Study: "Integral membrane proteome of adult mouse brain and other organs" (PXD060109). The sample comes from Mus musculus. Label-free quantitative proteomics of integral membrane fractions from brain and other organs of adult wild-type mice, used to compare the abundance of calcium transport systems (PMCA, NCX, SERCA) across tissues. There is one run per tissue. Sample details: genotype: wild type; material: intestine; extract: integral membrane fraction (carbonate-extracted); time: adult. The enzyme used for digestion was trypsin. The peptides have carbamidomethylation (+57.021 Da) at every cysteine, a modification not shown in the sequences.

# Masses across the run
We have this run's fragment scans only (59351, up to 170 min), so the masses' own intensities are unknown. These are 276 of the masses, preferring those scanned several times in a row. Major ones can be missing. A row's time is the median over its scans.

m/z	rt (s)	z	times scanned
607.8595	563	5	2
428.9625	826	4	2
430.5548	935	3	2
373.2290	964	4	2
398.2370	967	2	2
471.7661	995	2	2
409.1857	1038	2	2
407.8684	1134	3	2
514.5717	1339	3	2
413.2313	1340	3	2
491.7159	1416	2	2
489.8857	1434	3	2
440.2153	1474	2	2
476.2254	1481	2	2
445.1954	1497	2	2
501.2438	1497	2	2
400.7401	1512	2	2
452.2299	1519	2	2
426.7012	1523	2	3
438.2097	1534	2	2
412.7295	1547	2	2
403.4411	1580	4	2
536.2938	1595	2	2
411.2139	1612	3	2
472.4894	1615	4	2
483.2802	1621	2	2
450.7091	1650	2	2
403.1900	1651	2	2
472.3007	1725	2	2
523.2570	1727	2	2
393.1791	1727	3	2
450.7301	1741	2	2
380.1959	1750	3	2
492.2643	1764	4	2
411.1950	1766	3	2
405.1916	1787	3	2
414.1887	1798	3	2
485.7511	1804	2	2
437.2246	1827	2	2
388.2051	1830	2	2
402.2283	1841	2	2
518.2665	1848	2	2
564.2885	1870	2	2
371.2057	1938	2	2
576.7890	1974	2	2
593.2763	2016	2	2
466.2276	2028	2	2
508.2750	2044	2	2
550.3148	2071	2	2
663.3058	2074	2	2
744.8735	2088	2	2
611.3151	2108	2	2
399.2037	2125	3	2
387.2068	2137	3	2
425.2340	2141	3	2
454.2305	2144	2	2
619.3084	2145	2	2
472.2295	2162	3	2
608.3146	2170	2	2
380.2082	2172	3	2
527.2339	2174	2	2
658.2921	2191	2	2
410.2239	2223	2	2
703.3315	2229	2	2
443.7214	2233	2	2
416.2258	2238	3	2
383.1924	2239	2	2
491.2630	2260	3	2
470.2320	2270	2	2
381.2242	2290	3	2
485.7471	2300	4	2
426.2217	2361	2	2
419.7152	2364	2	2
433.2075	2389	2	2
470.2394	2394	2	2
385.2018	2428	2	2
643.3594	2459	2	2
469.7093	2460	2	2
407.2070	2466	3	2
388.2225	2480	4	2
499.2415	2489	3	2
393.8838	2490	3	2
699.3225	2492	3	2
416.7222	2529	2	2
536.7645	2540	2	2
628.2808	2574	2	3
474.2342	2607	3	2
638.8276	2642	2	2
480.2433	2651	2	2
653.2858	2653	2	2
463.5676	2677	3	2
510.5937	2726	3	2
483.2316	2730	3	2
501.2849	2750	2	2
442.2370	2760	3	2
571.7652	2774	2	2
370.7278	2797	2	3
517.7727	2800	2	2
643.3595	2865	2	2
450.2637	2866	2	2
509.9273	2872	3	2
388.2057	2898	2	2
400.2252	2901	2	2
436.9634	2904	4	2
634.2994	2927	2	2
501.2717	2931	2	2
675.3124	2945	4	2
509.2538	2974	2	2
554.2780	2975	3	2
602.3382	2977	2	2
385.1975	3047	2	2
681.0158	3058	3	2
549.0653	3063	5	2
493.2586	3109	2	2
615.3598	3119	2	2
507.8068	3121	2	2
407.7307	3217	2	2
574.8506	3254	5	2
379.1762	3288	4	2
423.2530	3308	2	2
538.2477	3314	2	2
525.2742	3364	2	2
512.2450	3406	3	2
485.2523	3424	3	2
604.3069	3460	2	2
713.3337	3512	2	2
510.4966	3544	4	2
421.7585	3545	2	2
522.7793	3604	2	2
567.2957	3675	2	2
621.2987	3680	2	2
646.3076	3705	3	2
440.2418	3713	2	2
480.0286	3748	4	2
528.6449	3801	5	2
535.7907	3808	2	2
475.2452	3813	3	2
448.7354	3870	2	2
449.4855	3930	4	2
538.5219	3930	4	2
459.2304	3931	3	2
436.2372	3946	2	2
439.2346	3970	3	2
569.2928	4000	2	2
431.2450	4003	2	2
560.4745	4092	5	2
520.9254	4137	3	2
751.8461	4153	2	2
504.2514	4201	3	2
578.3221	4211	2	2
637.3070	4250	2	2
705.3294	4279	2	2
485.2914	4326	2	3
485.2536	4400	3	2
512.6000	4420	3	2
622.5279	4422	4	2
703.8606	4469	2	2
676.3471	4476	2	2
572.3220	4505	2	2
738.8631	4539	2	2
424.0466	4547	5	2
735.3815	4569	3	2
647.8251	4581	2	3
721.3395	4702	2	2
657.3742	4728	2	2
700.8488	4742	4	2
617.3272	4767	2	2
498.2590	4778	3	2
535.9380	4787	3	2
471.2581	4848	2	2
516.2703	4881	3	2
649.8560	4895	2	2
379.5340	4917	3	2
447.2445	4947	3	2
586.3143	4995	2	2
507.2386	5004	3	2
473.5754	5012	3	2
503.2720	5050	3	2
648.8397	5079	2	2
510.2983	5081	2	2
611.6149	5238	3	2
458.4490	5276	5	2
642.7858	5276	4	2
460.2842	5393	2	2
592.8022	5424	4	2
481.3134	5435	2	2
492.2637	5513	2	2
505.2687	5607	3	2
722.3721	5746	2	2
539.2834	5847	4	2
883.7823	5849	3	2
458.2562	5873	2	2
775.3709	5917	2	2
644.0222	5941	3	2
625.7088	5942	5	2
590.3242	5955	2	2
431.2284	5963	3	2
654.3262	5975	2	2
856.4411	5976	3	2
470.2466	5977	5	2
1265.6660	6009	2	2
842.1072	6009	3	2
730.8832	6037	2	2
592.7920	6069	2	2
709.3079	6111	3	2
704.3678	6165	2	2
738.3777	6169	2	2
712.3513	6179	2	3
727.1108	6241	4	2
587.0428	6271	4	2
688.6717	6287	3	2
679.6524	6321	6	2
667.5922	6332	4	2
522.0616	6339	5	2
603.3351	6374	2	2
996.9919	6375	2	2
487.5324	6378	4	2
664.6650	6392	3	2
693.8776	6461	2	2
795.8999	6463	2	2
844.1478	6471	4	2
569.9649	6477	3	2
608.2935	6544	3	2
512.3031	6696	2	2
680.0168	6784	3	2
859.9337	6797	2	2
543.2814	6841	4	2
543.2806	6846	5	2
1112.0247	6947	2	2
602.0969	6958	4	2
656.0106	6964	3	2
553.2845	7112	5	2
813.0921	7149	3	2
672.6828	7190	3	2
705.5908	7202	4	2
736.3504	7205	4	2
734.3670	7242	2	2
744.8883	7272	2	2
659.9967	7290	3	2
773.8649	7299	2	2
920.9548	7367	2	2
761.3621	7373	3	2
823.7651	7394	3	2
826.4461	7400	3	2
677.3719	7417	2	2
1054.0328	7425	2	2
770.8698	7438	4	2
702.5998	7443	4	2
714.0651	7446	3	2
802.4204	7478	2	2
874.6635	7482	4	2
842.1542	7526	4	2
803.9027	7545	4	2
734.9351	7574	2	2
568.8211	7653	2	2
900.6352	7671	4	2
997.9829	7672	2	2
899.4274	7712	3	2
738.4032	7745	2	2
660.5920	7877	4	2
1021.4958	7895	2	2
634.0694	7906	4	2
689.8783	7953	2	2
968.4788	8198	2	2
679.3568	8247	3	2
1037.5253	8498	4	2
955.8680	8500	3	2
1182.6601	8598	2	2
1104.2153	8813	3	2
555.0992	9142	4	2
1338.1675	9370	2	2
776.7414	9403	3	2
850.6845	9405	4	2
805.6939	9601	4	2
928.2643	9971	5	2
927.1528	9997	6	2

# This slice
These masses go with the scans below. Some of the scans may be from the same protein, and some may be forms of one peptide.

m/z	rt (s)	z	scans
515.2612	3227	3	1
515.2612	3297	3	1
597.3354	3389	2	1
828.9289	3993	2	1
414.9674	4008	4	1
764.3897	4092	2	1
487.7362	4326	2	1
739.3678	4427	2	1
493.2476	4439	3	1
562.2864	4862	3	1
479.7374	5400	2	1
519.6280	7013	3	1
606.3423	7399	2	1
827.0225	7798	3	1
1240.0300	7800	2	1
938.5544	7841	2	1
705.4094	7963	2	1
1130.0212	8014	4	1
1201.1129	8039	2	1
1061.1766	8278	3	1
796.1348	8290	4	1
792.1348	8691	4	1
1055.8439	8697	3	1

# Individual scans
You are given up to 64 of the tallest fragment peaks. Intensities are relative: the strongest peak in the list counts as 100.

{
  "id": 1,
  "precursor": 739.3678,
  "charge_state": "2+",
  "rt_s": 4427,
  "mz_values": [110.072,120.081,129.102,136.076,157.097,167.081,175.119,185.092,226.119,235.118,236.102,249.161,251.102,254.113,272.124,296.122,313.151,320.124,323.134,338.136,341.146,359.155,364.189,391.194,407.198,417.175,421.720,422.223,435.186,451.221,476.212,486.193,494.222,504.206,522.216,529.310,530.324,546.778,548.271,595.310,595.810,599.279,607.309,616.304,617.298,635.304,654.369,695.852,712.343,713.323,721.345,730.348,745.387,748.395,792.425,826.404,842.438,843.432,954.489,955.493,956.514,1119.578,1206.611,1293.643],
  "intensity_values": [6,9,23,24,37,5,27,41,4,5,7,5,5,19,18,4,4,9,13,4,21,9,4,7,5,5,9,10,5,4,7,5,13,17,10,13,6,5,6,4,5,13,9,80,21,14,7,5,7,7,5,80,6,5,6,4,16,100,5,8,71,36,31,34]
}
Annotation: 175.119 is y1, 391.194 is y3, 616.304 is y5, 730.348 is y6, 843.432 is y7, 422.223 is y7++, 956.514 is y8, 1119.578 is y9, 1206.611 is y10, 1293.643 is y11, 695.852 is y12++, 185.092 is b2, 272.124 is b3, 359.155 is b4, 522.216 is b5, 635.304 is b6, 599.279 is y5-NH3, 712.343 is y6-H2O, 713.323 is y6-NH3, 826.404 is y7-NH3, 167.081 is b2-H2O, 254.113 is b3-H2O, 341.146 is b4-H2O, 504.206 is b5-H2O, 617.298 is b6-H2O, 157.097 is a2, 494.222 is a5, 607.309 is a6, 226.119 is internal PQ, 251.102 is internal SY, 313.151 is internal PQS, 320.124 is internal SSY-H2O, 338.136 is internal SSY, 364.189 is internal SYL, 435.186 is internal PSSY, 451.221 is internal SSYL, 548.271 is internal PSSYL, 136.076 is imm(Y)
ID: SPSSYLLNPQSER [secure]
Protein: Neutral ceramidase (Asah2, Q9JHE3)

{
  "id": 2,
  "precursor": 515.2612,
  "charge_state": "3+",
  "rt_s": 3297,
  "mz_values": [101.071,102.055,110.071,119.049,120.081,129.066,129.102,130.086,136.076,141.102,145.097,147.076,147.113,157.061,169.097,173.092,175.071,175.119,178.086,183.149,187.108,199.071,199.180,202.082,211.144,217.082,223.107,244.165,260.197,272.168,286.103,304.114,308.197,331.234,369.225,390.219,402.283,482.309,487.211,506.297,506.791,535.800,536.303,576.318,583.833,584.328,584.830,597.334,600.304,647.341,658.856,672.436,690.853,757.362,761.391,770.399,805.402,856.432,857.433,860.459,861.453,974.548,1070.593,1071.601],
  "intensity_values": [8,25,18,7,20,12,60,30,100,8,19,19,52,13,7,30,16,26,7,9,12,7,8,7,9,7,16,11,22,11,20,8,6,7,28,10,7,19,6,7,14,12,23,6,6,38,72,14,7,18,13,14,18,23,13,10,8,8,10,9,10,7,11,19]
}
Annotation: 147.113 is y1, 260.197 is y2, 647.341 is y11++, 690.853 is y12++, 129.102 is y1-H2O, 130.086 is y1-NH3, 658.856 is y12-CH4SO++, 223.107 is a2, 102.055 is imm(E), 136.076 is imm(Y)
ID: YSSNTDKEM[+15.9949]LVLK [probable]
Protein: Neutral ceramidase (Asah2, Q9JHE3)

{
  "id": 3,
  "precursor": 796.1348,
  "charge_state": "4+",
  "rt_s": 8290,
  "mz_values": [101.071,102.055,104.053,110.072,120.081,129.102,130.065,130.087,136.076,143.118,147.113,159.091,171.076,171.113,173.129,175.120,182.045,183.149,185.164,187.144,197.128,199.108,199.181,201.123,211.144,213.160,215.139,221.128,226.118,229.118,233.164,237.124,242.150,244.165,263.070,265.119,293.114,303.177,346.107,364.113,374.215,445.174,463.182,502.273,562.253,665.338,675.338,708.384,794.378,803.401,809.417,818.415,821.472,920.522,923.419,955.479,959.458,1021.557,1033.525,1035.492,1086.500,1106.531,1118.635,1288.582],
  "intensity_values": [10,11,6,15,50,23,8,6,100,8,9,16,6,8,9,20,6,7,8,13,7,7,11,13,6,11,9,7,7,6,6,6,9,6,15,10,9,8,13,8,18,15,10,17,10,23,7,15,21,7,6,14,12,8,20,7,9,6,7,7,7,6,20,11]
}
Annotation: 175.120 is y1, 303.177 is y2, 374.215 is y3, 502.273 is y4, 665.338 is y5, 794.378 is y6, 923.419 is y7, 1086.500 is y8, 1288.582 is y10, 263.070 is b2, 364.113 is b3, 463.182 is b4, 562.253 is b5, 675.338 is b6, 803.401 is b8, 346.107 is b3-H2O, 445.174 is b4-H2O, 143.118 is internal GL-CO, 171.113 is internal GL, 173.129 is internal TV-CO, 185.164 is internal VI-CO, 187.144 is internal IT-CO, 197.128 is internal IT-H2O, 201.123 is internal TV, 213.160 is internal VI, 215.139 is internal IT, 237.124 is internal YT-CO, 242.150 is internal IAG, 265.119 is internal YT, 293.114 is internal YE, 101.071 is imm(Q), 102.055 is imm(E), 104.053 is imm(M), 110.072 is imm(H), 136.076 is imm(Y)
ID: DM[+15.9949]TVVIAGLSNVYTHYITTYEEYQAQR [secure]
Protein: Neutral ceramidase (Asah2, Q9JHE3)

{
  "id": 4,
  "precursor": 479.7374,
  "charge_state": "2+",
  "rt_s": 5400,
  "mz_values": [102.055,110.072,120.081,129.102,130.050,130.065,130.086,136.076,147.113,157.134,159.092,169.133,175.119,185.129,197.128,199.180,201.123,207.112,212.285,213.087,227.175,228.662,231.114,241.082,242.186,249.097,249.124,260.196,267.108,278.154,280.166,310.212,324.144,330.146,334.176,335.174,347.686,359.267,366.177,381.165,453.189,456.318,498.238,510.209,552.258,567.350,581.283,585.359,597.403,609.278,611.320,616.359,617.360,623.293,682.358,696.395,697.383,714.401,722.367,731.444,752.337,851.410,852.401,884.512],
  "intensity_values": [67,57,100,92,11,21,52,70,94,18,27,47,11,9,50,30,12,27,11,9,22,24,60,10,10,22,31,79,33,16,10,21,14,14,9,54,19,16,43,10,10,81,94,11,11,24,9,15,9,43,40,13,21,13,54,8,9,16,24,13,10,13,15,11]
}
Annotation: 147.113 is y1, 278.154 is y2, 335.174 is y3, 498.238 is y4, 611.320 is y5, 682.358 is y6, 129.102 is y1-H2O, 130.086 is y1-NH3, 330.146 is b3-H2O, 102.055 is a1, 249.124 is a2, 334.176 is internal LYG, 120.081 is imm(F), 136.076 is imm(Y)
ID: EFALYGMK [secure]
Protein: Neutral ceramidase (Asah2, Q9JHE3)
Probable co-eluting peptide: VEHWGLEEPVLK/3 at m/z 479.26, with 260.196 is y2, 359.267 is y3, 366.177 is b3, 456.318 is y4, 552.258 is b4, 585.359 is y5, 609.278 is b5, 714.401 is y6, 884.512 is y8

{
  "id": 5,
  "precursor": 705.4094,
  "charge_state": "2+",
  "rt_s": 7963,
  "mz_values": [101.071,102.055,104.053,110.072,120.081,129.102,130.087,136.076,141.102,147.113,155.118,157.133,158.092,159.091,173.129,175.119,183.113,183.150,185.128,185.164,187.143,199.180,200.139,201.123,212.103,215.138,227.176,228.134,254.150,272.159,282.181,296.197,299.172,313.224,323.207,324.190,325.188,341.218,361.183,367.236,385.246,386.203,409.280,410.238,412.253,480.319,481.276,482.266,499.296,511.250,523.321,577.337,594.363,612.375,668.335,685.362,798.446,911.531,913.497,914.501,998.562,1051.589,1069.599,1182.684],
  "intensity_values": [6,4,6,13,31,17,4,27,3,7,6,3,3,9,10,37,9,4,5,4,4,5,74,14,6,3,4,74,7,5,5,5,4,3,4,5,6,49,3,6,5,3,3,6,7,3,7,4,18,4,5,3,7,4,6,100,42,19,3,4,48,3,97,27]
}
Annotation: 175.119 is y1, 361.183 is y3, 685.362 is y6, 798.446 is y7, 911.531 is y8, 998.562 is y9, 1069.599 is y10, 1182.684 is y11, 228.134 is b2, 341.218 is b3, 412.253 is b4, 612.375 is b6, 158.092 is y1-NH3, 668.335 is y6-NH3, 1051.589 is y10-H2O, 323.207 is b3-H2O, 324.190 is b3-NH3, 481.276 is b5-H2O, 482.266 is b5-NH3, 594.363 is b6-H2O, 200.139 is a2, 313.224 is a3, 157.133 is internal IA-CO, 173.129 is internal SL-CO, 183.113 is internal SL-H2O, 185.128 is internal IA, 199.180 is internal LI-CO, 201.123 is internal SL, 212.103 is internal PN, 227.176 is internal LI, 254.150 is internal IAS-H2O, 272.159 is internal IAS, 299.172 is internal NIA, 325.188 is internal IPN, 385.246 is internal LIAS, 511.250 is internal PNIAD
ID: NLIASLIPNIADR [secure]
Protein: Neutral ceramidase (Asah2, Q9JHE3)

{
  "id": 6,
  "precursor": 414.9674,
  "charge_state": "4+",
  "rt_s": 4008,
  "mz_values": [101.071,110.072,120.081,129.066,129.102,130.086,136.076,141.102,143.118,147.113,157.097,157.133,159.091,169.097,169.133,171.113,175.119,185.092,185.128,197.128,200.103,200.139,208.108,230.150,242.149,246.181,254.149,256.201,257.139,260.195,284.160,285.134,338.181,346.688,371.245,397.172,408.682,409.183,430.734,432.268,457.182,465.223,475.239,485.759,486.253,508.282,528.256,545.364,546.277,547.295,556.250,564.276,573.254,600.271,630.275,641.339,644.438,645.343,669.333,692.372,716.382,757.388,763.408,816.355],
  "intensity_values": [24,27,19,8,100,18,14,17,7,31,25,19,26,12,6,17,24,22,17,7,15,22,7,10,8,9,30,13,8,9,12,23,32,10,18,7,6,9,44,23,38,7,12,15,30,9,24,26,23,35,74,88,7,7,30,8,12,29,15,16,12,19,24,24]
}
Annotation: 175.119 is y1, 338.181 is y2, 564.276 is y4, 692.372 is y5, 346.688 is y5++, 763.408 is y6, 430.734 is y7++, 285.134 is b2, 457.182 is b4, 556.250 is b5, 669.333 is b6, 547.295 is b10++, 485.759 is y8-H2O++, 486.253 is y8-NH3++, 257.139 is a2, 528.256 is a5, 641.339 is a6, 141.102 is internal PA-CO, 169.097 is internal PA, 200.139 is internal AK, 101.071 is imm(Q), 110.072 is imm(H), 120.081 is imm(F), 136.076 is imm(Y)
ID: HFGDVLQPAKPEYR [secure]
Protein: Neutral ceramidase (Asah2, Q9JHE3)
Probable co-eluting peptide: LGAALWGHTCR/3 at m/z 414.54, with 171.113 is b2, 242.149 is b3, 573.254 is y4, 630.275 is y5, 816.355 is y6

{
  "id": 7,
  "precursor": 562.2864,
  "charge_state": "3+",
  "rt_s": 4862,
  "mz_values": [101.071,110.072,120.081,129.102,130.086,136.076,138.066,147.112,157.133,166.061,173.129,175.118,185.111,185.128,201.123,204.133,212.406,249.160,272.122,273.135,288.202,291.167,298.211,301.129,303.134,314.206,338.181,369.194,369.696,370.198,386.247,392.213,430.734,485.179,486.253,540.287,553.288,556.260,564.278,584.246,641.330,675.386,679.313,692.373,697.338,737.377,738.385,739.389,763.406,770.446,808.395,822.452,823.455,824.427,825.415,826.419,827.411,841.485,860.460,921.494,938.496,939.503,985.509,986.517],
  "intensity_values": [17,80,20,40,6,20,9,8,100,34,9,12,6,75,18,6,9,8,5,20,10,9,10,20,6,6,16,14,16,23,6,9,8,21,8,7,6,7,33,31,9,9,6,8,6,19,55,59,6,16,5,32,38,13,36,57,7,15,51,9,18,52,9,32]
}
Relative to scan 6, the neutral mass is about 28.00 Da heavier. Recurring here: that scan's y1, y2, y4, y5, y6 and y7++. Moved by the same mass: that scan's b4 to 485.179, b5 to 584.246, b6 to 697.338.
Annotation: 175.118 is y1, 338.181 is y2, 564.278 is y4, 692.373 is y5, 763.406 is y6, 860.460 is y7, 430.734 is y7++, 166.061 is b1, 485.179 is b4, 584.246 is b5, 697.338 is b6, 486.253 is y8-NH3++, 679.313 is b6-H2O, 138.066 is a1, 272.122 is internal GDV, 101.071 is imm(Q), 110.072 is imm(H), 120.081 is imm(F), 136.076 is imm(Y)
ID: [+27.9949]-HFGDVLQPAKPEYR [probable]
Protein: Neutral ceramidase (Asah2, Q9JHE3)

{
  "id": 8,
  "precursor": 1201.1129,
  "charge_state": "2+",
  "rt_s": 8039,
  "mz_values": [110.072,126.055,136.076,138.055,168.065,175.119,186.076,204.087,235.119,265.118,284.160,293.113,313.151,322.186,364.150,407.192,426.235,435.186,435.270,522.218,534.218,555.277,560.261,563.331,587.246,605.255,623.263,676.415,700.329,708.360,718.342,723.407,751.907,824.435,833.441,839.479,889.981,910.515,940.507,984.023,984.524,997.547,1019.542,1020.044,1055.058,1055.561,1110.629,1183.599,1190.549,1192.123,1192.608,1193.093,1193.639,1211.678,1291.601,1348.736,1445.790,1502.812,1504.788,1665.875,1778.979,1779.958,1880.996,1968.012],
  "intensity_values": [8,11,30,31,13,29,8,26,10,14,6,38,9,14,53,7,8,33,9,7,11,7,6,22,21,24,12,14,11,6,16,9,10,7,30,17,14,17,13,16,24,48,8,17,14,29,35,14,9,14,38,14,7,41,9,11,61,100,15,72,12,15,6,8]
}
Annotation: 175.119 is y1, 322.186 is y2, 435.270 is y3, 563.331 is y4, 676.415 is y5, 839.479 is y6, 910.515 is y7, 997.547 is y8, 1110.629 is y9, 1211.678 is y10, 1348.736 is y11, 1445.790 is y12, 1502.812 is y13, 751.907 is y13++, 1665.875 is y14, 833.441 is y14++, 889.981 is y15++, 940.507 is y16++, 984.023 is y17++, 1019.542 is y18++, 1055.058 is y19++, 293.113 is b2, 364.150 is b3, 435.186 is b4, 522.218 is b5, 623.263 is b6, 1190.549 is b11, 1291.601 is b12, 824.435 is y14-H2O++, 605.255 is b6-H2O, 718.342 is b7-H2O, 265.118 is a2, 407.192 is a4, 1192.608 is parent-NH3++, 235.119 is internal PH, 110.072 is imm(H), 136.076 is imm(Y), 984.524 is y17++ iso1, 1020.044 is y18++ iso1, 1055.561 is y19++ iso1
ID: YEAASTIYGPHTLSAYIQLFR [secure]
Protein: Neutral ceramidase (Asah2, Q9JHE3)

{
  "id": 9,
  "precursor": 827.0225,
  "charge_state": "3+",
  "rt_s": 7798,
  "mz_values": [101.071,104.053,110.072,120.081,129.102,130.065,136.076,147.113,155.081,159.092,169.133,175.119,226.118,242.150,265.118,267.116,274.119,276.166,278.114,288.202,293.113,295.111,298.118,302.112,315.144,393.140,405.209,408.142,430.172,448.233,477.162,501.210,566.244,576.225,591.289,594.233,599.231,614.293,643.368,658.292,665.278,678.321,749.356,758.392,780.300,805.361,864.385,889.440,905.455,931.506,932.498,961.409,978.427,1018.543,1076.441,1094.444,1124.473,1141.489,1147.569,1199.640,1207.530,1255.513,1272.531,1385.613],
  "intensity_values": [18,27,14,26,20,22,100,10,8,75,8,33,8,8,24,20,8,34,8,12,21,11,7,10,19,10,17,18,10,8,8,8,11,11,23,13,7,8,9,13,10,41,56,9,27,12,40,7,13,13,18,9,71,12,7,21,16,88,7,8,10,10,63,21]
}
Annotation: 175.119 is y1, 276.166 is y2, 405.209 is y3, 591.289 is y4, 678.321 is y5, 749.356 is y6, 864.385 is y7, 978.427 is y8, 1141.489 is y9, 1272.531 is y10, 1385.613 is y11, 293.113 is b2, 408.142 is b3, 665.278 is b6, 780.300 is b7, 1094.444 is b9, 1207.530 is b10, 961.409 is y8-NH3, 1124.473 is y9-NH3, 1255.513 is y10-NH3, 477.162 is b4-H2O, 576.225 is b5-H2O, 1076.441 is b9-H2O, 265.118 is a2, 242.150 is internal QI, 267.116 is internal MY-CO, 274.119 is internal SW, 278.114 is internal YN, 295.111 is internal MY, 302.112 is internal DW, 315.144 is internal WQ, 393.140 is internal YND, 430.172 is internal DWQ, 501.210 is internal ADWQ, 101.071 is imm(Q), 104.053 is imm(M), 136.076 is imm(Y), 159.092 is imm(W)
ID: YEDSVADWQIMYNDASWETR [secure]
Protein: Neutral ceramidase (Asah2, Q9JHE3)

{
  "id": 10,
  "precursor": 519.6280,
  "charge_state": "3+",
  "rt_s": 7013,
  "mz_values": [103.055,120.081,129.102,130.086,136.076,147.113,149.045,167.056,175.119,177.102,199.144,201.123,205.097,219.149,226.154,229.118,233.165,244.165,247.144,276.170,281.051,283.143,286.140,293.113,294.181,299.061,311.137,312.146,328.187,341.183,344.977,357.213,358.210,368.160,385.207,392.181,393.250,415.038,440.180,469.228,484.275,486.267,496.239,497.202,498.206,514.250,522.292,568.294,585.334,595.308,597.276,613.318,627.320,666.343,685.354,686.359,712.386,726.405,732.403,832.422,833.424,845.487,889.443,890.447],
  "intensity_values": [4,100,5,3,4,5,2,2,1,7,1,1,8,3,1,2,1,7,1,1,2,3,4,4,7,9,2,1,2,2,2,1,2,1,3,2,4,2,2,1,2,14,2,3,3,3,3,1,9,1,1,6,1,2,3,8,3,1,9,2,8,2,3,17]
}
Annotation: 147.113 is y1, 244.165 is y2, 358.210 is y3, 486.267 is y5, 585.334 is y6, 732.403 is y7, 845.487 is y8, 286.140 is b3, 385.207 is b4, 484.275 is b5, 613.318 is b6, 712.386 is b7, 130.086 is y1-NH3, 226.154 is y2-H2O, 341.183 is y3-NH3, 595.308 is b6-H2O, 129.102 is a2, 357.213 is a4, 199.144 is internal VV, 201.123 is internal EV-CO, 219.149 is internal FV-CO, 229.118 is internal EV, 247.144 is internal FV, 328.187 is internal EVV, 120.081 is imm(F)
ID: VGEVVEVIFVGANPK [secure]
Protein: Neutral ceramidase (Asah2, Q9JHE3)
Probable co-eluting peptide: FGFYEVFK/2 at m/z 518.76, with 205.097 is b2, 294.181 is y2, 393.250 is y3, 522.292 is y4, 685.354 is y5, 832.422 is y6, 889.443 is y7

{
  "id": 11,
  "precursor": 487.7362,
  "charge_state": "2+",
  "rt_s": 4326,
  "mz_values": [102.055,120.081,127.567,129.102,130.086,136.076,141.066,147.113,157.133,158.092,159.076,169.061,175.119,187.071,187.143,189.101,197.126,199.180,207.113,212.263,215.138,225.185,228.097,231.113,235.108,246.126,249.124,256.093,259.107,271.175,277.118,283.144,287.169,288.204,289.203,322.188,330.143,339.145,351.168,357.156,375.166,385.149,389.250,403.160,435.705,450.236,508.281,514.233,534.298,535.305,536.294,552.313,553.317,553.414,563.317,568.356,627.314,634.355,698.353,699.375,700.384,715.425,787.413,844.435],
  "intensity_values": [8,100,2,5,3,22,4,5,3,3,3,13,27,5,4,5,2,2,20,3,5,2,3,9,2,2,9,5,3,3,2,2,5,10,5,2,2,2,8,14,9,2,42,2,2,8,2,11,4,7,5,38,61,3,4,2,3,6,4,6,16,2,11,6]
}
Compared with scan 4, the neutral mass is about 16.00 Da heavier. The peaks in common include scan 4's y1. Moved by the same mass: that scan's y3 to 351.168, y4 to 514.233, y5 to 627.314, y6 to 698.353.
Annotation: 147.113 is y1, 351.168 is y3, 514.233 is y4, 627.314 is y5, 698.353 is y6, 277.118 is b2, 129.102 is y1-H2O, 130.086 is y1-NH3, 287.169 is y3-CH4SO, 450.236 is y4-CH4SO, 563.317 is y5-CH4SO, 634.355 is y6-CH4SO, 259.107 is b2-H2O, 330.143 is b3-H2O, 102.055 is a1, 249.124 is a2, 120.081 is imm(F), 136.076 is imm(Y)
ID: EFALYGM[+15.9949]K [secure]
Protein: Neutral ceramidase (Asah2, Q9JHE3)

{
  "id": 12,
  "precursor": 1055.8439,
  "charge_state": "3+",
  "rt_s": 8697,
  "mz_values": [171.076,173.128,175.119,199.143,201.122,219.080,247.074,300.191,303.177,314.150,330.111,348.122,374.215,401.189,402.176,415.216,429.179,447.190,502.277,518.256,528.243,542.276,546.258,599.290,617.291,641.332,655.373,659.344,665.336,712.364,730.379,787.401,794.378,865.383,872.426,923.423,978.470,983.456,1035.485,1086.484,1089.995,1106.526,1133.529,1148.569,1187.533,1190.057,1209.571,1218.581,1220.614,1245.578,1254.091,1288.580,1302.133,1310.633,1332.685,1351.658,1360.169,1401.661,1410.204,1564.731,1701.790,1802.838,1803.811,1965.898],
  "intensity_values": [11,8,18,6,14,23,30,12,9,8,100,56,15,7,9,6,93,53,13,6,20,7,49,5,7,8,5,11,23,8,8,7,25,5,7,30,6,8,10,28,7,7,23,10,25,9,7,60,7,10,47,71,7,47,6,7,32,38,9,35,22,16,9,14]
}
Relative to scan 3, this peptide measures about 16.00 Da lighter. Shared peaks include scan 3's y2, y3, y4, y5, y6, y7, y8 and y10. Moved by the same mass: that scan's b2 to 247.074, b3 to 348.122, b4 to 447.190, b5 to 546.258, b6 to 659.344.
Annotation: 175.119 is y1, 303.177 is y2, 374.215 is y3, 502.277 is y4, 665.336 is y5, 794.378 is y6, 923.423 is y7, 1086.484 is y8, 1187.533 is y9, 1288.580 is y10, 1401.661 is y11, 1564.731 is y12, 1701.790 is y13, 1802.838 is y14, 1965.898 is y15, 983.456 is y15++, 1089.995 is y17++, 1133.529 is y18++, 1190.057 is y19++, 1218.581 is y20++, 1254.091 is y21++, 1310.633 is y22++, 1360.169 is y23++, 247.074 is b2, 348.122 is b3, 447.190 is b4, 546.258 is b5, 659.344 is b6, 730.379 is b7, 787.401 is b8, 1209.571 is y20-H2O++, 1245.578 is y21-NH3++, 1302.133 is y22-NH3++, 1351.658 is y23-NH3++, 330.111 is b3-H2O, 429.179 is b4-H2O, 528.243 is b5-H2O, 641.332 is b6-H2O, 712.364 is b7-H2O, 219.080 is a2, 173.128 is internal TV-CO, 199.143 is internal VV, 201.122 is internal TV, 300.191 is internal TVV, 402.176 is internal YTH
ID: DMTVVIAGLSNVYTHYITTYEEYQAQR [secure]
Protein: Neutral ceramidase (Asah2, Q9JHE3)

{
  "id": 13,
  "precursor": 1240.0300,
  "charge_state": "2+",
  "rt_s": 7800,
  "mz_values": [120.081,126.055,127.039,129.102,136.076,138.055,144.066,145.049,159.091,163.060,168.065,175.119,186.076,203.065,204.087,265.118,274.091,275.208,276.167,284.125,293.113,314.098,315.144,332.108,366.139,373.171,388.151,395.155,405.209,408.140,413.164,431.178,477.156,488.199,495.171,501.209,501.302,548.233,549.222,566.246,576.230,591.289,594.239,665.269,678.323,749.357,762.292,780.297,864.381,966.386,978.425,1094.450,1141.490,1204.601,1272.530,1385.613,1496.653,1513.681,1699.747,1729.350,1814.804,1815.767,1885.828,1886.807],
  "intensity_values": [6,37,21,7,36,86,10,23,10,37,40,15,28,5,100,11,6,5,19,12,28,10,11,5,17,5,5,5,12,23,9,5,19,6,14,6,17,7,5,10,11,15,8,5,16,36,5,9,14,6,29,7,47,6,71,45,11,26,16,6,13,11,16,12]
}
Same neutral mass as scan 9, at another charge and at about the same time. The peaks in common include that scan's y4, y5, y6, y7, y8, y9, y10 and y11.
Annotation: 175.119 is y1, 276.167 is y2, 405.209 is y3, 591.289 is y4, 678.323 is y5, 749.357 is y6, 864.381 is y7, 978.425 is y8, 1141.490 is y9, 1272.530 is y10, 1385.613 is y11, 1513.681 is y12, 1699.747 is y13, 1885.828 is y15, 293.113 is b2, 408.140 is b3, 495.171 is b4, 594.239 is b5, 665.269 is b6, 780.297 is b7, 966.386 is b8, 1094.450 is b9, 1496.653 is y12-NH3, 477.156 is b4-H2O, 576.230 is b5-H2O, 762.292 is b7-H2O, 265.118 is a2, 566.246 is a5, 203.065 is internal DS, 314.098 is internal EDS-H2O, 315.144 is internal WQ, 332.108 is internal EDS, 373.171 is internal DSVA, 431.178 is internal EDSV, 501.209 is internal ADWQ, 136.076 is imm(Y), 159.091 is imm(W)
ID: YEDSVADWQIMYNDASWETR [secure]
Protein: Neutral ceramidase (Asah2, Q9JHE3)

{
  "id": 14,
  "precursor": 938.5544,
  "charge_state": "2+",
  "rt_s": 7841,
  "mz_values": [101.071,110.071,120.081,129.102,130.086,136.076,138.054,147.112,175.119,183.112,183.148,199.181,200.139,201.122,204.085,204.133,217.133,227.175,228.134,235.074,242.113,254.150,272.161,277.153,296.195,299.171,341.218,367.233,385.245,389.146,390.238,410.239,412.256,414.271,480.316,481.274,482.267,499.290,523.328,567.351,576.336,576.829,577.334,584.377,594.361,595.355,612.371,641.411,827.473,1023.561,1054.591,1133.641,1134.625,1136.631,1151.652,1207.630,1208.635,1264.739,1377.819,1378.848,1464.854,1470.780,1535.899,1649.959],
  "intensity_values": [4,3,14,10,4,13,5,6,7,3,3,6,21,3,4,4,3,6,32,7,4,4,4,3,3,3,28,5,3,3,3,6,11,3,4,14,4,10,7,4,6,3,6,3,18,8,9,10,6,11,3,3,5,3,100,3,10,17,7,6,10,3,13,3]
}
Relative to scan 5, this peptide measures about 466.29 Da heavier. Recurring here: that scan's b2, b3, b4 and b6. Shifted by that mass: scan 5's y1 to 641.411 (y6 here), y3 to 827.473 (y8 here), y6 to 1151.652 (y11 here), y7 to 1264.739 (y12 here), y8 to 1377.819 (y13 here).
Annotation: 147.112 is y1, 204.133 is y2, 414.271 is y4, 641.411 is y6, 827.473 is y8, 1054.591 is y10, 1151.652 is y11, 576.336 is y11++, 1264.739 is y12, 1377.819 is y13, 1464.854 is y14, 1535.899 is y15, 228.134 is b2, 341.218 is b3, 412.256 is b4, 499.290 is b5, 612.371 is b6, 129.102 is y1-H2O, 130.086 is y1-NH3, 1133.641 is y11-H2O, 1134.625 is y11-NH3, 481.274 is b5-H2O, 594.361 is b6-H2O, 200.139 is a2, 584.377 is a6, 183.112 is internal SL-H2O, 199.181 is internal LI-CO, 201.122 is internal SL, 227.175 is internal LI, 254.150 is internal IAS-H2O, 272.161 is internal IAS, 299.171 is internal NIA, 385.245 is internal LIAS
ID: NLIASLIPNIADRAPIGK [secure]
Protein: Neutral ceramidase (Asah2, Q9JHE3)

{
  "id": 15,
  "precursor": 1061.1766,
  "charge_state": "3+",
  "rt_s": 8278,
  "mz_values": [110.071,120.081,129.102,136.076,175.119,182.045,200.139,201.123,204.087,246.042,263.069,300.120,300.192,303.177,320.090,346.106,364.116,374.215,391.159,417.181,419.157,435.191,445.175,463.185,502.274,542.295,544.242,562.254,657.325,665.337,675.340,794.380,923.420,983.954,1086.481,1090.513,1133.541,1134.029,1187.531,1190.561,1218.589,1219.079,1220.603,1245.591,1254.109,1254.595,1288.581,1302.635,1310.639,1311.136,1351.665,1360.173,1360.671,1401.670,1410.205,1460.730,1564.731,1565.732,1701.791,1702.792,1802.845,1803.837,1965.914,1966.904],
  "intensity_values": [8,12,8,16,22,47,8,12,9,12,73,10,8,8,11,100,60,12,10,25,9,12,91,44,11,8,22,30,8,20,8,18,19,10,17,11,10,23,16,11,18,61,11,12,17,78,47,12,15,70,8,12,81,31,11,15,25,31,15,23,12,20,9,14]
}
The same neutral mass as scan 3, in a different charge state and at about the same time. Shared peaks include that scan's y2, y3, y4, y5, y6, y7, y8 and y10.
Annotation: 175.119 is y1, 303.177 is y2, 374.215 is y3, 502.274 is y4, 665.337 is y5, 794.380 is y6, 923.420 is y7, 1086.481 is y8, 1187.531 is y9, 1288.581 is y10, 1401.670 is y11, 1564.731 is y12, 1701.791 is y13, 1802.845 is y14, 1965.914 is y15, 1133.541 is y18++, 1218.589 is y20++, 1254.109 is y21++, 1310.639 is y22++, 1360.173 is y23++, 263.069 is b2, 364.116 is b3, 463.185 is b4, 562.254 is b5, 675.340 is b6, 1245.591 is y21-NH3++, 1351.665 is y23-NH3++, 300.120 is b3-CH4SO, 346.106 is b3-H2O, 445.175 is b4-H2O, 544.242 is b5-H2O, 657.325 is b6-H2O, 435.191 is a4, 201.123 is internal TV, 300.192 is internal TVV, 110.071 is imm(H), 136.076 is imm(Y), 1565.732 is y12 iso1, 1702.792 is y13 iso1, 1803.837 is y14 iso1, 1966.904 is y15 iso1
ID: DM[+15.9949]TVVIAGLSNVYTHYITTYEEYQAQR [secure]
Protein: Neutral ceramidase (Asah2, Q9JHE3)

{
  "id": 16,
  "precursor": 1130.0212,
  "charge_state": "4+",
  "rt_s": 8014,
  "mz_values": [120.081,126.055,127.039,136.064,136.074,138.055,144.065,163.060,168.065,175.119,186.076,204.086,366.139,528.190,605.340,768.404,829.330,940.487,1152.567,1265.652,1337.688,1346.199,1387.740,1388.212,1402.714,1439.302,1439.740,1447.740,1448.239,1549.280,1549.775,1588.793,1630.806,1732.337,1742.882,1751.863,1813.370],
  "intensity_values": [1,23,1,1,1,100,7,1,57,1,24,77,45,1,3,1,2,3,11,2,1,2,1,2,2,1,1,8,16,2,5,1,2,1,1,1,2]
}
Annotation: 175.119 is y1, 605.340 is y5, 768.404 is y6, 940.487 is y8, 1152.567 is y10, 1265.652 is y11, 1402.714 is y12, 1588.793 is y13, 1751.863 is y14, 138.055 is HexNAc fragment, 144.065 is HexNAc fragment, 168.065 is HexNAc-2H2O, 186.076 is HexNAc-H2O, 204.086 is HexNAc, 366.139 is HexHexNAc, 528.190 is Hex2HexNAc, 1346.199 is Y0++, 1447.740 is Y1++, 1549.280 is Y2++, 136.074 is imm(Y), 1448.239 is Y1++ iso1, 1549.775 is Y2++ iso1
ID: GILGLSN[+1825.6610]ATIYWHIPDTAYPGIYR [probable]
Protein: Neutral ceramidase (Asah2, Q9JHE3)

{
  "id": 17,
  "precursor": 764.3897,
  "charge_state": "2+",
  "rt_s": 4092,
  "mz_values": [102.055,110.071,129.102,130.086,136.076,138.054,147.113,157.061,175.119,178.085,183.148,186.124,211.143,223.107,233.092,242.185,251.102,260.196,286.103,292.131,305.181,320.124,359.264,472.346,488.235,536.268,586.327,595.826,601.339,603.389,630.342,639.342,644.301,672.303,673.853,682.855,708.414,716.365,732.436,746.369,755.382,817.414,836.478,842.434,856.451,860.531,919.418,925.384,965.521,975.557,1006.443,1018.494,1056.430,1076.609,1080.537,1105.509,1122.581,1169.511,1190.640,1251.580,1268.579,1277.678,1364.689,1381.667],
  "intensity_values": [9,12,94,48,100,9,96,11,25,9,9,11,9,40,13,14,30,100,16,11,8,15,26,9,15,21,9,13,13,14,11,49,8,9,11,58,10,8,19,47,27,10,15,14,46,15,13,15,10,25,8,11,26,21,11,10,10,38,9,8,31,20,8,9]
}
Against scan 2, the neutral mass is about 16.00 Da lighter. The peaks in common include scan 2's y1 and y2. Moved by the same mass, divided by the ion's charge: scan 2's y11++ to 639.342, y12++ to 682.855.
Annotation: 147.113 is y1, 260.196 is y2, 359.264 is y3, 472.346 is y4, 603.389 is y5, 732.436 is y6, 860.531 is y7, 975.557 is y8, 1076.609 is y9, 1190.640 is y10, 595.826 is y10++, 1277.678 is y11, 639.342 is y11++, 1364.689 is y12, 682.855 is y12++, 251.102 is b2, 925.384 is b8, 1056.430 is b9, 1169.511 is b10, 1268.579 is b11, 1381.667 is b12, 129.102 is y1-H2O, 130.086 is y1-NH3, 242.185 is y2-H2O, 630.342 is y11-H2O++, 673.853 is y12-H2O++, 233.092 is b2-H2O, 320.124 is b3-H2O, 223.107 is a2, 755.382 is parent-H2O++, 102.055 is imm(E), 136.076 is imm(Y)
ID: YSSNTDKEMLVLK [secure]
Protein: Neutral ceramidase (Asah2, Q9JHE3)

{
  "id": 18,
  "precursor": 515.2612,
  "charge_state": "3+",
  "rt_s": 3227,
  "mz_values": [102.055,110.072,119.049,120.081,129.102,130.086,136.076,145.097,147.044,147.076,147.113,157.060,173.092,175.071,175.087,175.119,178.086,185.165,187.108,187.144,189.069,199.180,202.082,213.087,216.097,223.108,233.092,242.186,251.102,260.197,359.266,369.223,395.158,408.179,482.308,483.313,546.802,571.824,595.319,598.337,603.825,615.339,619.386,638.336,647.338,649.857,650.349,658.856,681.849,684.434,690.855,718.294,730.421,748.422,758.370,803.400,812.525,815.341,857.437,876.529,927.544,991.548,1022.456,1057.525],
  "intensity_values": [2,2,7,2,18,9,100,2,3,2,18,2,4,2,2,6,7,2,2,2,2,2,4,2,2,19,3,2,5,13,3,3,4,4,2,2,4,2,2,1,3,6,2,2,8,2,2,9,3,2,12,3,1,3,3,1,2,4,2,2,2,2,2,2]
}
The same precursor as scan 2. Recurring here: that scan's y1, y2, y11++ and y12++.
Annotation: 147.113 is y1, 260.197 is y2, 359.266 is y3, 619.386 is y5, 748.422 is y6, 876.529 is y7, 991.548 is y8, 546.802 is y9++, 603.825 is y10++, 647.338 is y11++, 690.855 is y12++, 251.102 is b2, 129.102 is y1-H2O, 130.086 is y1-NH3, 242.186 is y2-H2O, 730.421 is y6-H2O, 812.525 is y7-CH4SO, 571.824 is y10-CH4SO++, 615.339 is y11-CH4SO++, 638.336 is y11-H2O++, 658.856 is y12-CH4SO++, 681.849 is y12-H2O++, 233.092 is b2-H2O, 223.108 is a2, 147.076 is internal SS-CO, 157.060 is internal SS-H2O, 175.071 is internal SS, 202.082 is internal SN, 216.097 is internal NT, 102.055 is imm(E), 136.076 is imm(Y)
ID: YSSNTDKEM[+15.9949]LVLK [secure]
Protein: Neutral ceramidase (Asah2, Q9JHE3)

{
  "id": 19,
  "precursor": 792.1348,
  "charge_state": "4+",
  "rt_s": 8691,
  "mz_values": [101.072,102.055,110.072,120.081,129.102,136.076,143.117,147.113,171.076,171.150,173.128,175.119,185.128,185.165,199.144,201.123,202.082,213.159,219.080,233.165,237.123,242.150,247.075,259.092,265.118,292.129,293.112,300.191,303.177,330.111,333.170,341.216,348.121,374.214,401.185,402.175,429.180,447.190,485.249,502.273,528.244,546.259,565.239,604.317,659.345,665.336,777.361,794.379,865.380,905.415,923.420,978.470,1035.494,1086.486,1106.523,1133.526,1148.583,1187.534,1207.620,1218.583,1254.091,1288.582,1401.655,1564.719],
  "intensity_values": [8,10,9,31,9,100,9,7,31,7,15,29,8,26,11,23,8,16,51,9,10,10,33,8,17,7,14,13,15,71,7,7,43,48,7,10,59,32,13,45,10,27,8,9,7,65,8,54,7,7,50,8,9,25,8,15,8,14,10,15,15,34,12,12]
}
Same neutral mass as scan 12, at another charge and at about the same time. The peaks in common include scan 12's y8, y9, y10, y11, y12, y18++, y20++ and y21++.
Annotation: 175.119 is y1, 303.177 is y2, 374.214 is y3, 502.273 is y4, 665.336 is y5, 333.170 is y5++, 794.379 is y6, 923.420 is y7, 1086.486 is y8, 1187.534 is y9, 1288.582 is y10, 1401.655 is y11, 1564.719 is y12, 1133.526 is y18++, 1218.583 is y20++, 1254.091 is y21++, 247.075 is b2, 348.121 is b3, 447.190 is b4, 546.259 is b5, 659.345 is b6, 485.249 is y4-NH3, 777.361 is y6-NH3, 905.415 is y7-H2O, 330.111 is b3-H2O, 429.180 is b4-H2O, 528.244 is b5-H2O, 219.080 is a2, 171.150 is internal VV-CO, 173.128 is internal TV-CO, 185.128 is internal IA, 185.165 is internal VI-CO, 199.144 is internal VV, 201.123 is internal TV, 202.082 is internal SN, 213.159 is internal VI, 237.123 is internal YT-CO, 242.150 is internal IAG, 259.092 is internal EE, 265.118 is internal YT, 292.129 is internal YQ, 293.112 is internal YE, 300.191 is internal TVV, 341.216 is internal VIAG, 402.175 is internal YTH, 565.239 is internal YTHY, 101.072 is imm(Q), 102.055 is imm(E), 110.072 is imm(H), 136.076 is imm(Y)
ID: DMTVVIAGLSNVYTHYITTYEEYQAQR [secure]
Protein: Neutral ceramidase (Asah2, Q9JHE3)

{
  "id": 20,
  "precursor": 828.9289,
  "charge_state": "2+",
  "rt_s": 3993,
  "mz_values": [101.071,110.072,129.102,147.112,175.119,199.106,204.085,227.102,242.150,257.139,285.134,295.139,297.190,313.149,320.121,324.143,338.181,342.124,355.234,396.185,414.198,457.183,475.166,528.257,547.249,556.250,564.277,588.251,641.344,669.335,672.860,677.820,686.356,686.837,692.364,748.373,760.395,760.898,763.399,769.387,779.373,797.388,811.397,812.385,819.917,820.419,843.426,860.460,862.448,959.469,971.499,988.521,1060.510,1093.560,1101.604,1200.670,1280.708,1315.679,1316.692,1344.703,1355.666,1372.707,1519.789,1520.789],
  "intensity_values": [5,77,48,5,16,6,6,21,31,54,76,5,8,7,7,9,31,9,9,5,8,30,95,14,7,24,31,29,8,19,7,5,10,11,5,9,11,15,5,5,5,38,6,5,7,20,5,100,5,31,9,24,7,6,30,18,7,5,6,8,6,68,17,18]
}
The same neutral mass as scan 6, in a different charge state and at about the same time. The peaks in common include scan 6's b4, b5, b6, y1, y2, y4, y5 and y6.
Annotation: 175.119 is y1, 338.181 is y2, 564.277 is y4, 692.364 is y5, 763.399 is y6, 860.460 is y7, 988.521 is y8, 1101.604 is y9, 1200.670 is y10, 1372.707 is y12, 1519.789 is y13, 760.395 is y13++, 285.134 is b2, 457.183 is b4, 556.250 is b5, 669.335 is b6, 797.388 is b7, 547.249 is y4-NH3, 843.426 is y7-NH3, 971.499 is y8-NH3, 324.143 is b3-H2O, 779.373 is b7-H2O, 257.139 is a2, 528.257 is a5, 819.917 is parent-H2O++, 820.419 is parent-NH3++, 199.106 is internal PE-CO, 227.102 is internal PE, 242.150 is internal LQ, 297.190 is internal PAK, 320.121 is internal FGD, 101.071 is imm(Q), 110.072 is imm(H), 760.898 is y13++ iso1, 1520.789 is y13 iso1
ID: HFGDVLQPAKPEYR [secure]
Protein: Neutral ceramidase (Asah2, Q9JHE3)

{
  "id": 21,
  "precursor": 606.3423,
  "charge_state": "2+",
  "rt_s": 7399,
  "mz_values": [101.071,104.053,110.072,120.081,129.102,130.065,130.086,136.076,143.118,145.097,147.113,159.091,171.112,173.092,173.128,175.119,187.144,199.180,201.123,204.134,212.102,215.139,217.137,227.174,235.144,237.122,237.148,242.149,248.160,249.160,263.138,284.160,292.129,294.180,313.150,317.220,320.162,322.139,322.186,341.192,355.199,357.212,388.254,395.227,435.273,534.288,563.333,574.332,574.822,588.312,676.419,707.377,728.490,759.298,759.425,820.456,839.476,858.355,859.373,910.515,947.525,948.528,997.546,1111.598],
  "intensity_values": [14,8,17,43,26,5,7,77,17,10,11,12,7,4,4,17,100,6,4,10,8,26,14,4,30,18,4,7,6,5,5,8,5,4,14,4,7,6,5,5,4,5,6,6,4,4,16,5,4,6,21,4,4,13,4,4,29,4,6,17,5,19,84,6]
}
Relative to scan 8, the neutral mass is about 1189.54 Da lighter. Shared peaks include that scan's y1, y2, y3, y4, y5, y6, y7 and y8.
Annotation: 175.119 is y1, 322.186 is y2, 435.273 is y3, 563.333 is y4, 676.419 is y5, 839.476 is y6, 910.515 is y7, 997.546 is y8, 215.139 is b2, 284.160 is b3-H2O, 355.199 is b4-H2O, 187.144 is a2, 173.128 is internal LS-CO, 201.123 is internal LS, 242.149 is internal IQ, 322.139 is internal SAY, 101.071 is imm(Q), 120.081 is imm(F), 136.076 is imm(Y)
ID: TLSAYIQLFR [secure]
Protein: Neutral ceramidase (Asah2, Q9JHE3)

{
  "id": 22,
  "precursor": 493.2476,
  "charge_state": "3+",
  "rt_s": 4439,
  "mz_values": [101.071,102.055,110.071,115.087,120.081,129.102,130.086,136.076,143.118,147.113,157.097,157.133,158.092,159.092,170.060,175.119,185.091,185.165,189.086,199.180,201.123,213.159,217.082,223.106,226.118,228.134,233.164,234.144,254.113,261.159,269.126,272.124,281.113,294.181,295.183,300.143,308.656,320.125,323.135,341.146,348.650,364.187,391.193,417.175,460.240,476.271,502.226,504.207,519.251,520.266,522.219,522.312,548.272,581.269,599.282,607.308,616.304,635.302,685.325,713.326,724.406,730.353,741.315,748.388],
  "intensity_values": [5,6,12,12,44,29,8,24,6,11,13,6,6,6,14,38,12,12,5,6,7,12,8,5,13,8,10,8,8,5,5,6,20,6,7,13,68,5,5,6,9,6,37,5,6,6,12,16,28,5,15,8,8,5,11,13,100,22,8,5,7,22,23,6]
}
Same neutral mass as scan 1, in a different charge state and at about the same time. The peaks in common include that scan's b2, b3, b5, b6, y1, y3, y5 and y6.
Annotation: 175.119 is y1, 391.193 is y3, 519.251 is y4, 616.304 is y5, 308.656 is y5++, 730.353 is y6, 185.091 is b2, 272.124 is b3, 522.219 is b5, 635.302 is b6, 748.388 is b7, 158.092 is y1-NH3, 502.226 is y4-NH3, 599.282 is y5-NH3, 300.143 is y5-NH3++, 713.326 is y6-NH3, 254.113 is b3-H2O, 341.146 is b4-H2O, 504.207 is b5-H2O, 157.097 is a2, 607.308 is a6, 189.086 is internal SE-CO, 217.082 is internal SE, 226.118 is internal PQ, 228.134 is internal LN, 364.187 is internal SYL, 548.272 is internal PSSYL, 101.071 is imm(Q), 102.055 is imm(E), 136.076 is imm(Y)
ID: SPSSYLLNPQSER [secure]
Protein: Neutral ceramidase (Asah2, Q9JHE3)

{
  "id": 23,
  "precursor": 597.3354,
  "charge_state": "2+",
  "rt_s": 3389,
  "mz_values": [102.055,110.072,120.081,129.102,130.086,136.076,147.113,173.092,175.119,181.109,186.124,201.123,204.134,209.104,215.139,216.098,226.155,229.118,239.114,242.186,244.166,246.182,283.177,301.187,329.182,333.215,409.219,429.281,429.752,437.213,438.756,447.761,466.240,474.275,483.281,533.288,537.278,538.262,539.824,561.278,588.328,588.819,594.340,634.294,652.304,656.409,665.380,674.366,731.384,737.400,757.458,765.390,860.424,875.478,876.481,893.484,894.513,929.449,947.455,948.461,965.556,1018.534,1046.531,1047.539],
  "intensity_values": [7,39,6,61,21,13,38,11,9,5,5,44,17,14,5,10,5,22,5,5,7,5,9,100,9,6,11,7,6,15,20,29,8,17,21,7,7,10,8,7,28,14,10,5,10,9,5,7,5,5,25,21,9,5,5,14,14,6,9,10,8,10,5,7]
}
Annotation: 147.113 is y1, 204.134 is y2, 301.187 is y3, 429.281 is y4, 656.409 is y6, 757.458 is y7, 894.513 is y8, 447.761 is y8++, 965.556 is y9, 483.281 is y9++, 539.824 is y10++, 229.118 is b2, 437.213 is b4, 538.262 is b5, 652.304 is b6, 765.390 is b7, 893.484 is b8, 129.102 is y1-H2O, 130.086 is y1-NH3, 186.124 is y2-H2O, 283.177 is y3-H2O, 438.756 is y8-H2O++, 474.275 is y9-H2O++, 634.294 is b6-H2O, 875.478 is b8-H2O, 201.123 is a2, 409.219 is a4, 588.328 is parent-H2O++, 588.819 is parent-NH3++, 181.109 is internal AH-CO, 209.104 is internal AH, 216.098 is internal TN, 226.155 is internal KP, 239.114 is internal HT, 242.186 is internal LK, 329.182 is internal TNL, 466.240 is internal HTNL, 110.072 is imm(H), 876.481 is b8-H2O iso1
ID: DIAHTNLKPGK [secure]
Protein: Neutral ceramidase (Asah2, Q9JHE3)

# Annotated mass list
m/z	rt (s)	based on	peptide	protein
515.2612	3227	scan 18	YSSNTDKEM[+15.9949]LVLK	Asah2
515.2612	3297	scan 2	YSSNTDKEM[+15.9949]LVLK	Asah2
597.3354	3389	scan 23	DIAHTNLKPGK	Asah2
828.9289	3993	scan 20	HFGDVLQPAKPEYR	Asah2
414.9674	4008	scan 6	HFGDVLQPAKPEYR	Asah2
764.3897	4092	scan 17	YSSNTDKEMLVLK	Asah2
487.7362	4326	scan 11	EFALYGM[+15.9949]K	Asah2
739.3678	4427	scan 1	SPSSYLLNPQSER	Asah2
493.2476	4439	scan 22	SPSSYLLNPQSER	Asah2
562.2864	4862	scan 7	[+27.9949]-HFGDVLQPAKPEYR	Asah2
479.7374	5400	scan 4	EFALYGMK	Asah2
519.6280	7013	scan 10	VGEVVEVIFVGANPK	Asah2
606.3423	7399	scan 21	TLSAYIQLFR	Asah2
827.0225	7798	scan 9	YEDSVADWQIMYNDASWETR	Asah2
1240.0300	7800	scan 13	YEDSVADWQIMYNDASWETR	Asah2
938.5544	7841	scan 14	NLIASLIPNIADRAPIGK	Asah2
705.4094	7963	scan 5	NLIASLIPNIADR	Asah2
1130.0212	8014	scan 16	GILGLSN[+1825.6610]ATIYWHIPDTAYPGIYR	Asah2
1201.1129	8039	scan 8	YEAASTIYGPHTLSAYIQLFR	Asah2
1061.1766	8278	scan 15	DM[+15.9949]TVVIAGLSNVYTHYITTYEEYQAQR	Asah2
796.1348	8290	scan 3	DM[+15.9949]TVVIAGLSNVYTHYITTYEEYQAQR	Asah2
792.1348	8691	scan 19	DMTVVIAGLSNVYTHYITTYEEYQAQR	Asah2
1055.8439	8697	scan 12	DMTVVIAGLSNVYTHYITTYEEYQAQR	Asah2

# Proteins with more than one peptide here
- Scans 1, 2, 3, 4, 5, 6, 7, 8, 9, 10, 11, 12, 13, 14, 15, 16, 17, 18, 19, 20, 21, 22 and 23: 13 peptides of Neutral ceramidase (Asah2, Q9JHE3). These scans cover residues 208-218, 234-246, 249-261, 532-587, 612-658, 675-694 and 700-723 of its 756 residues.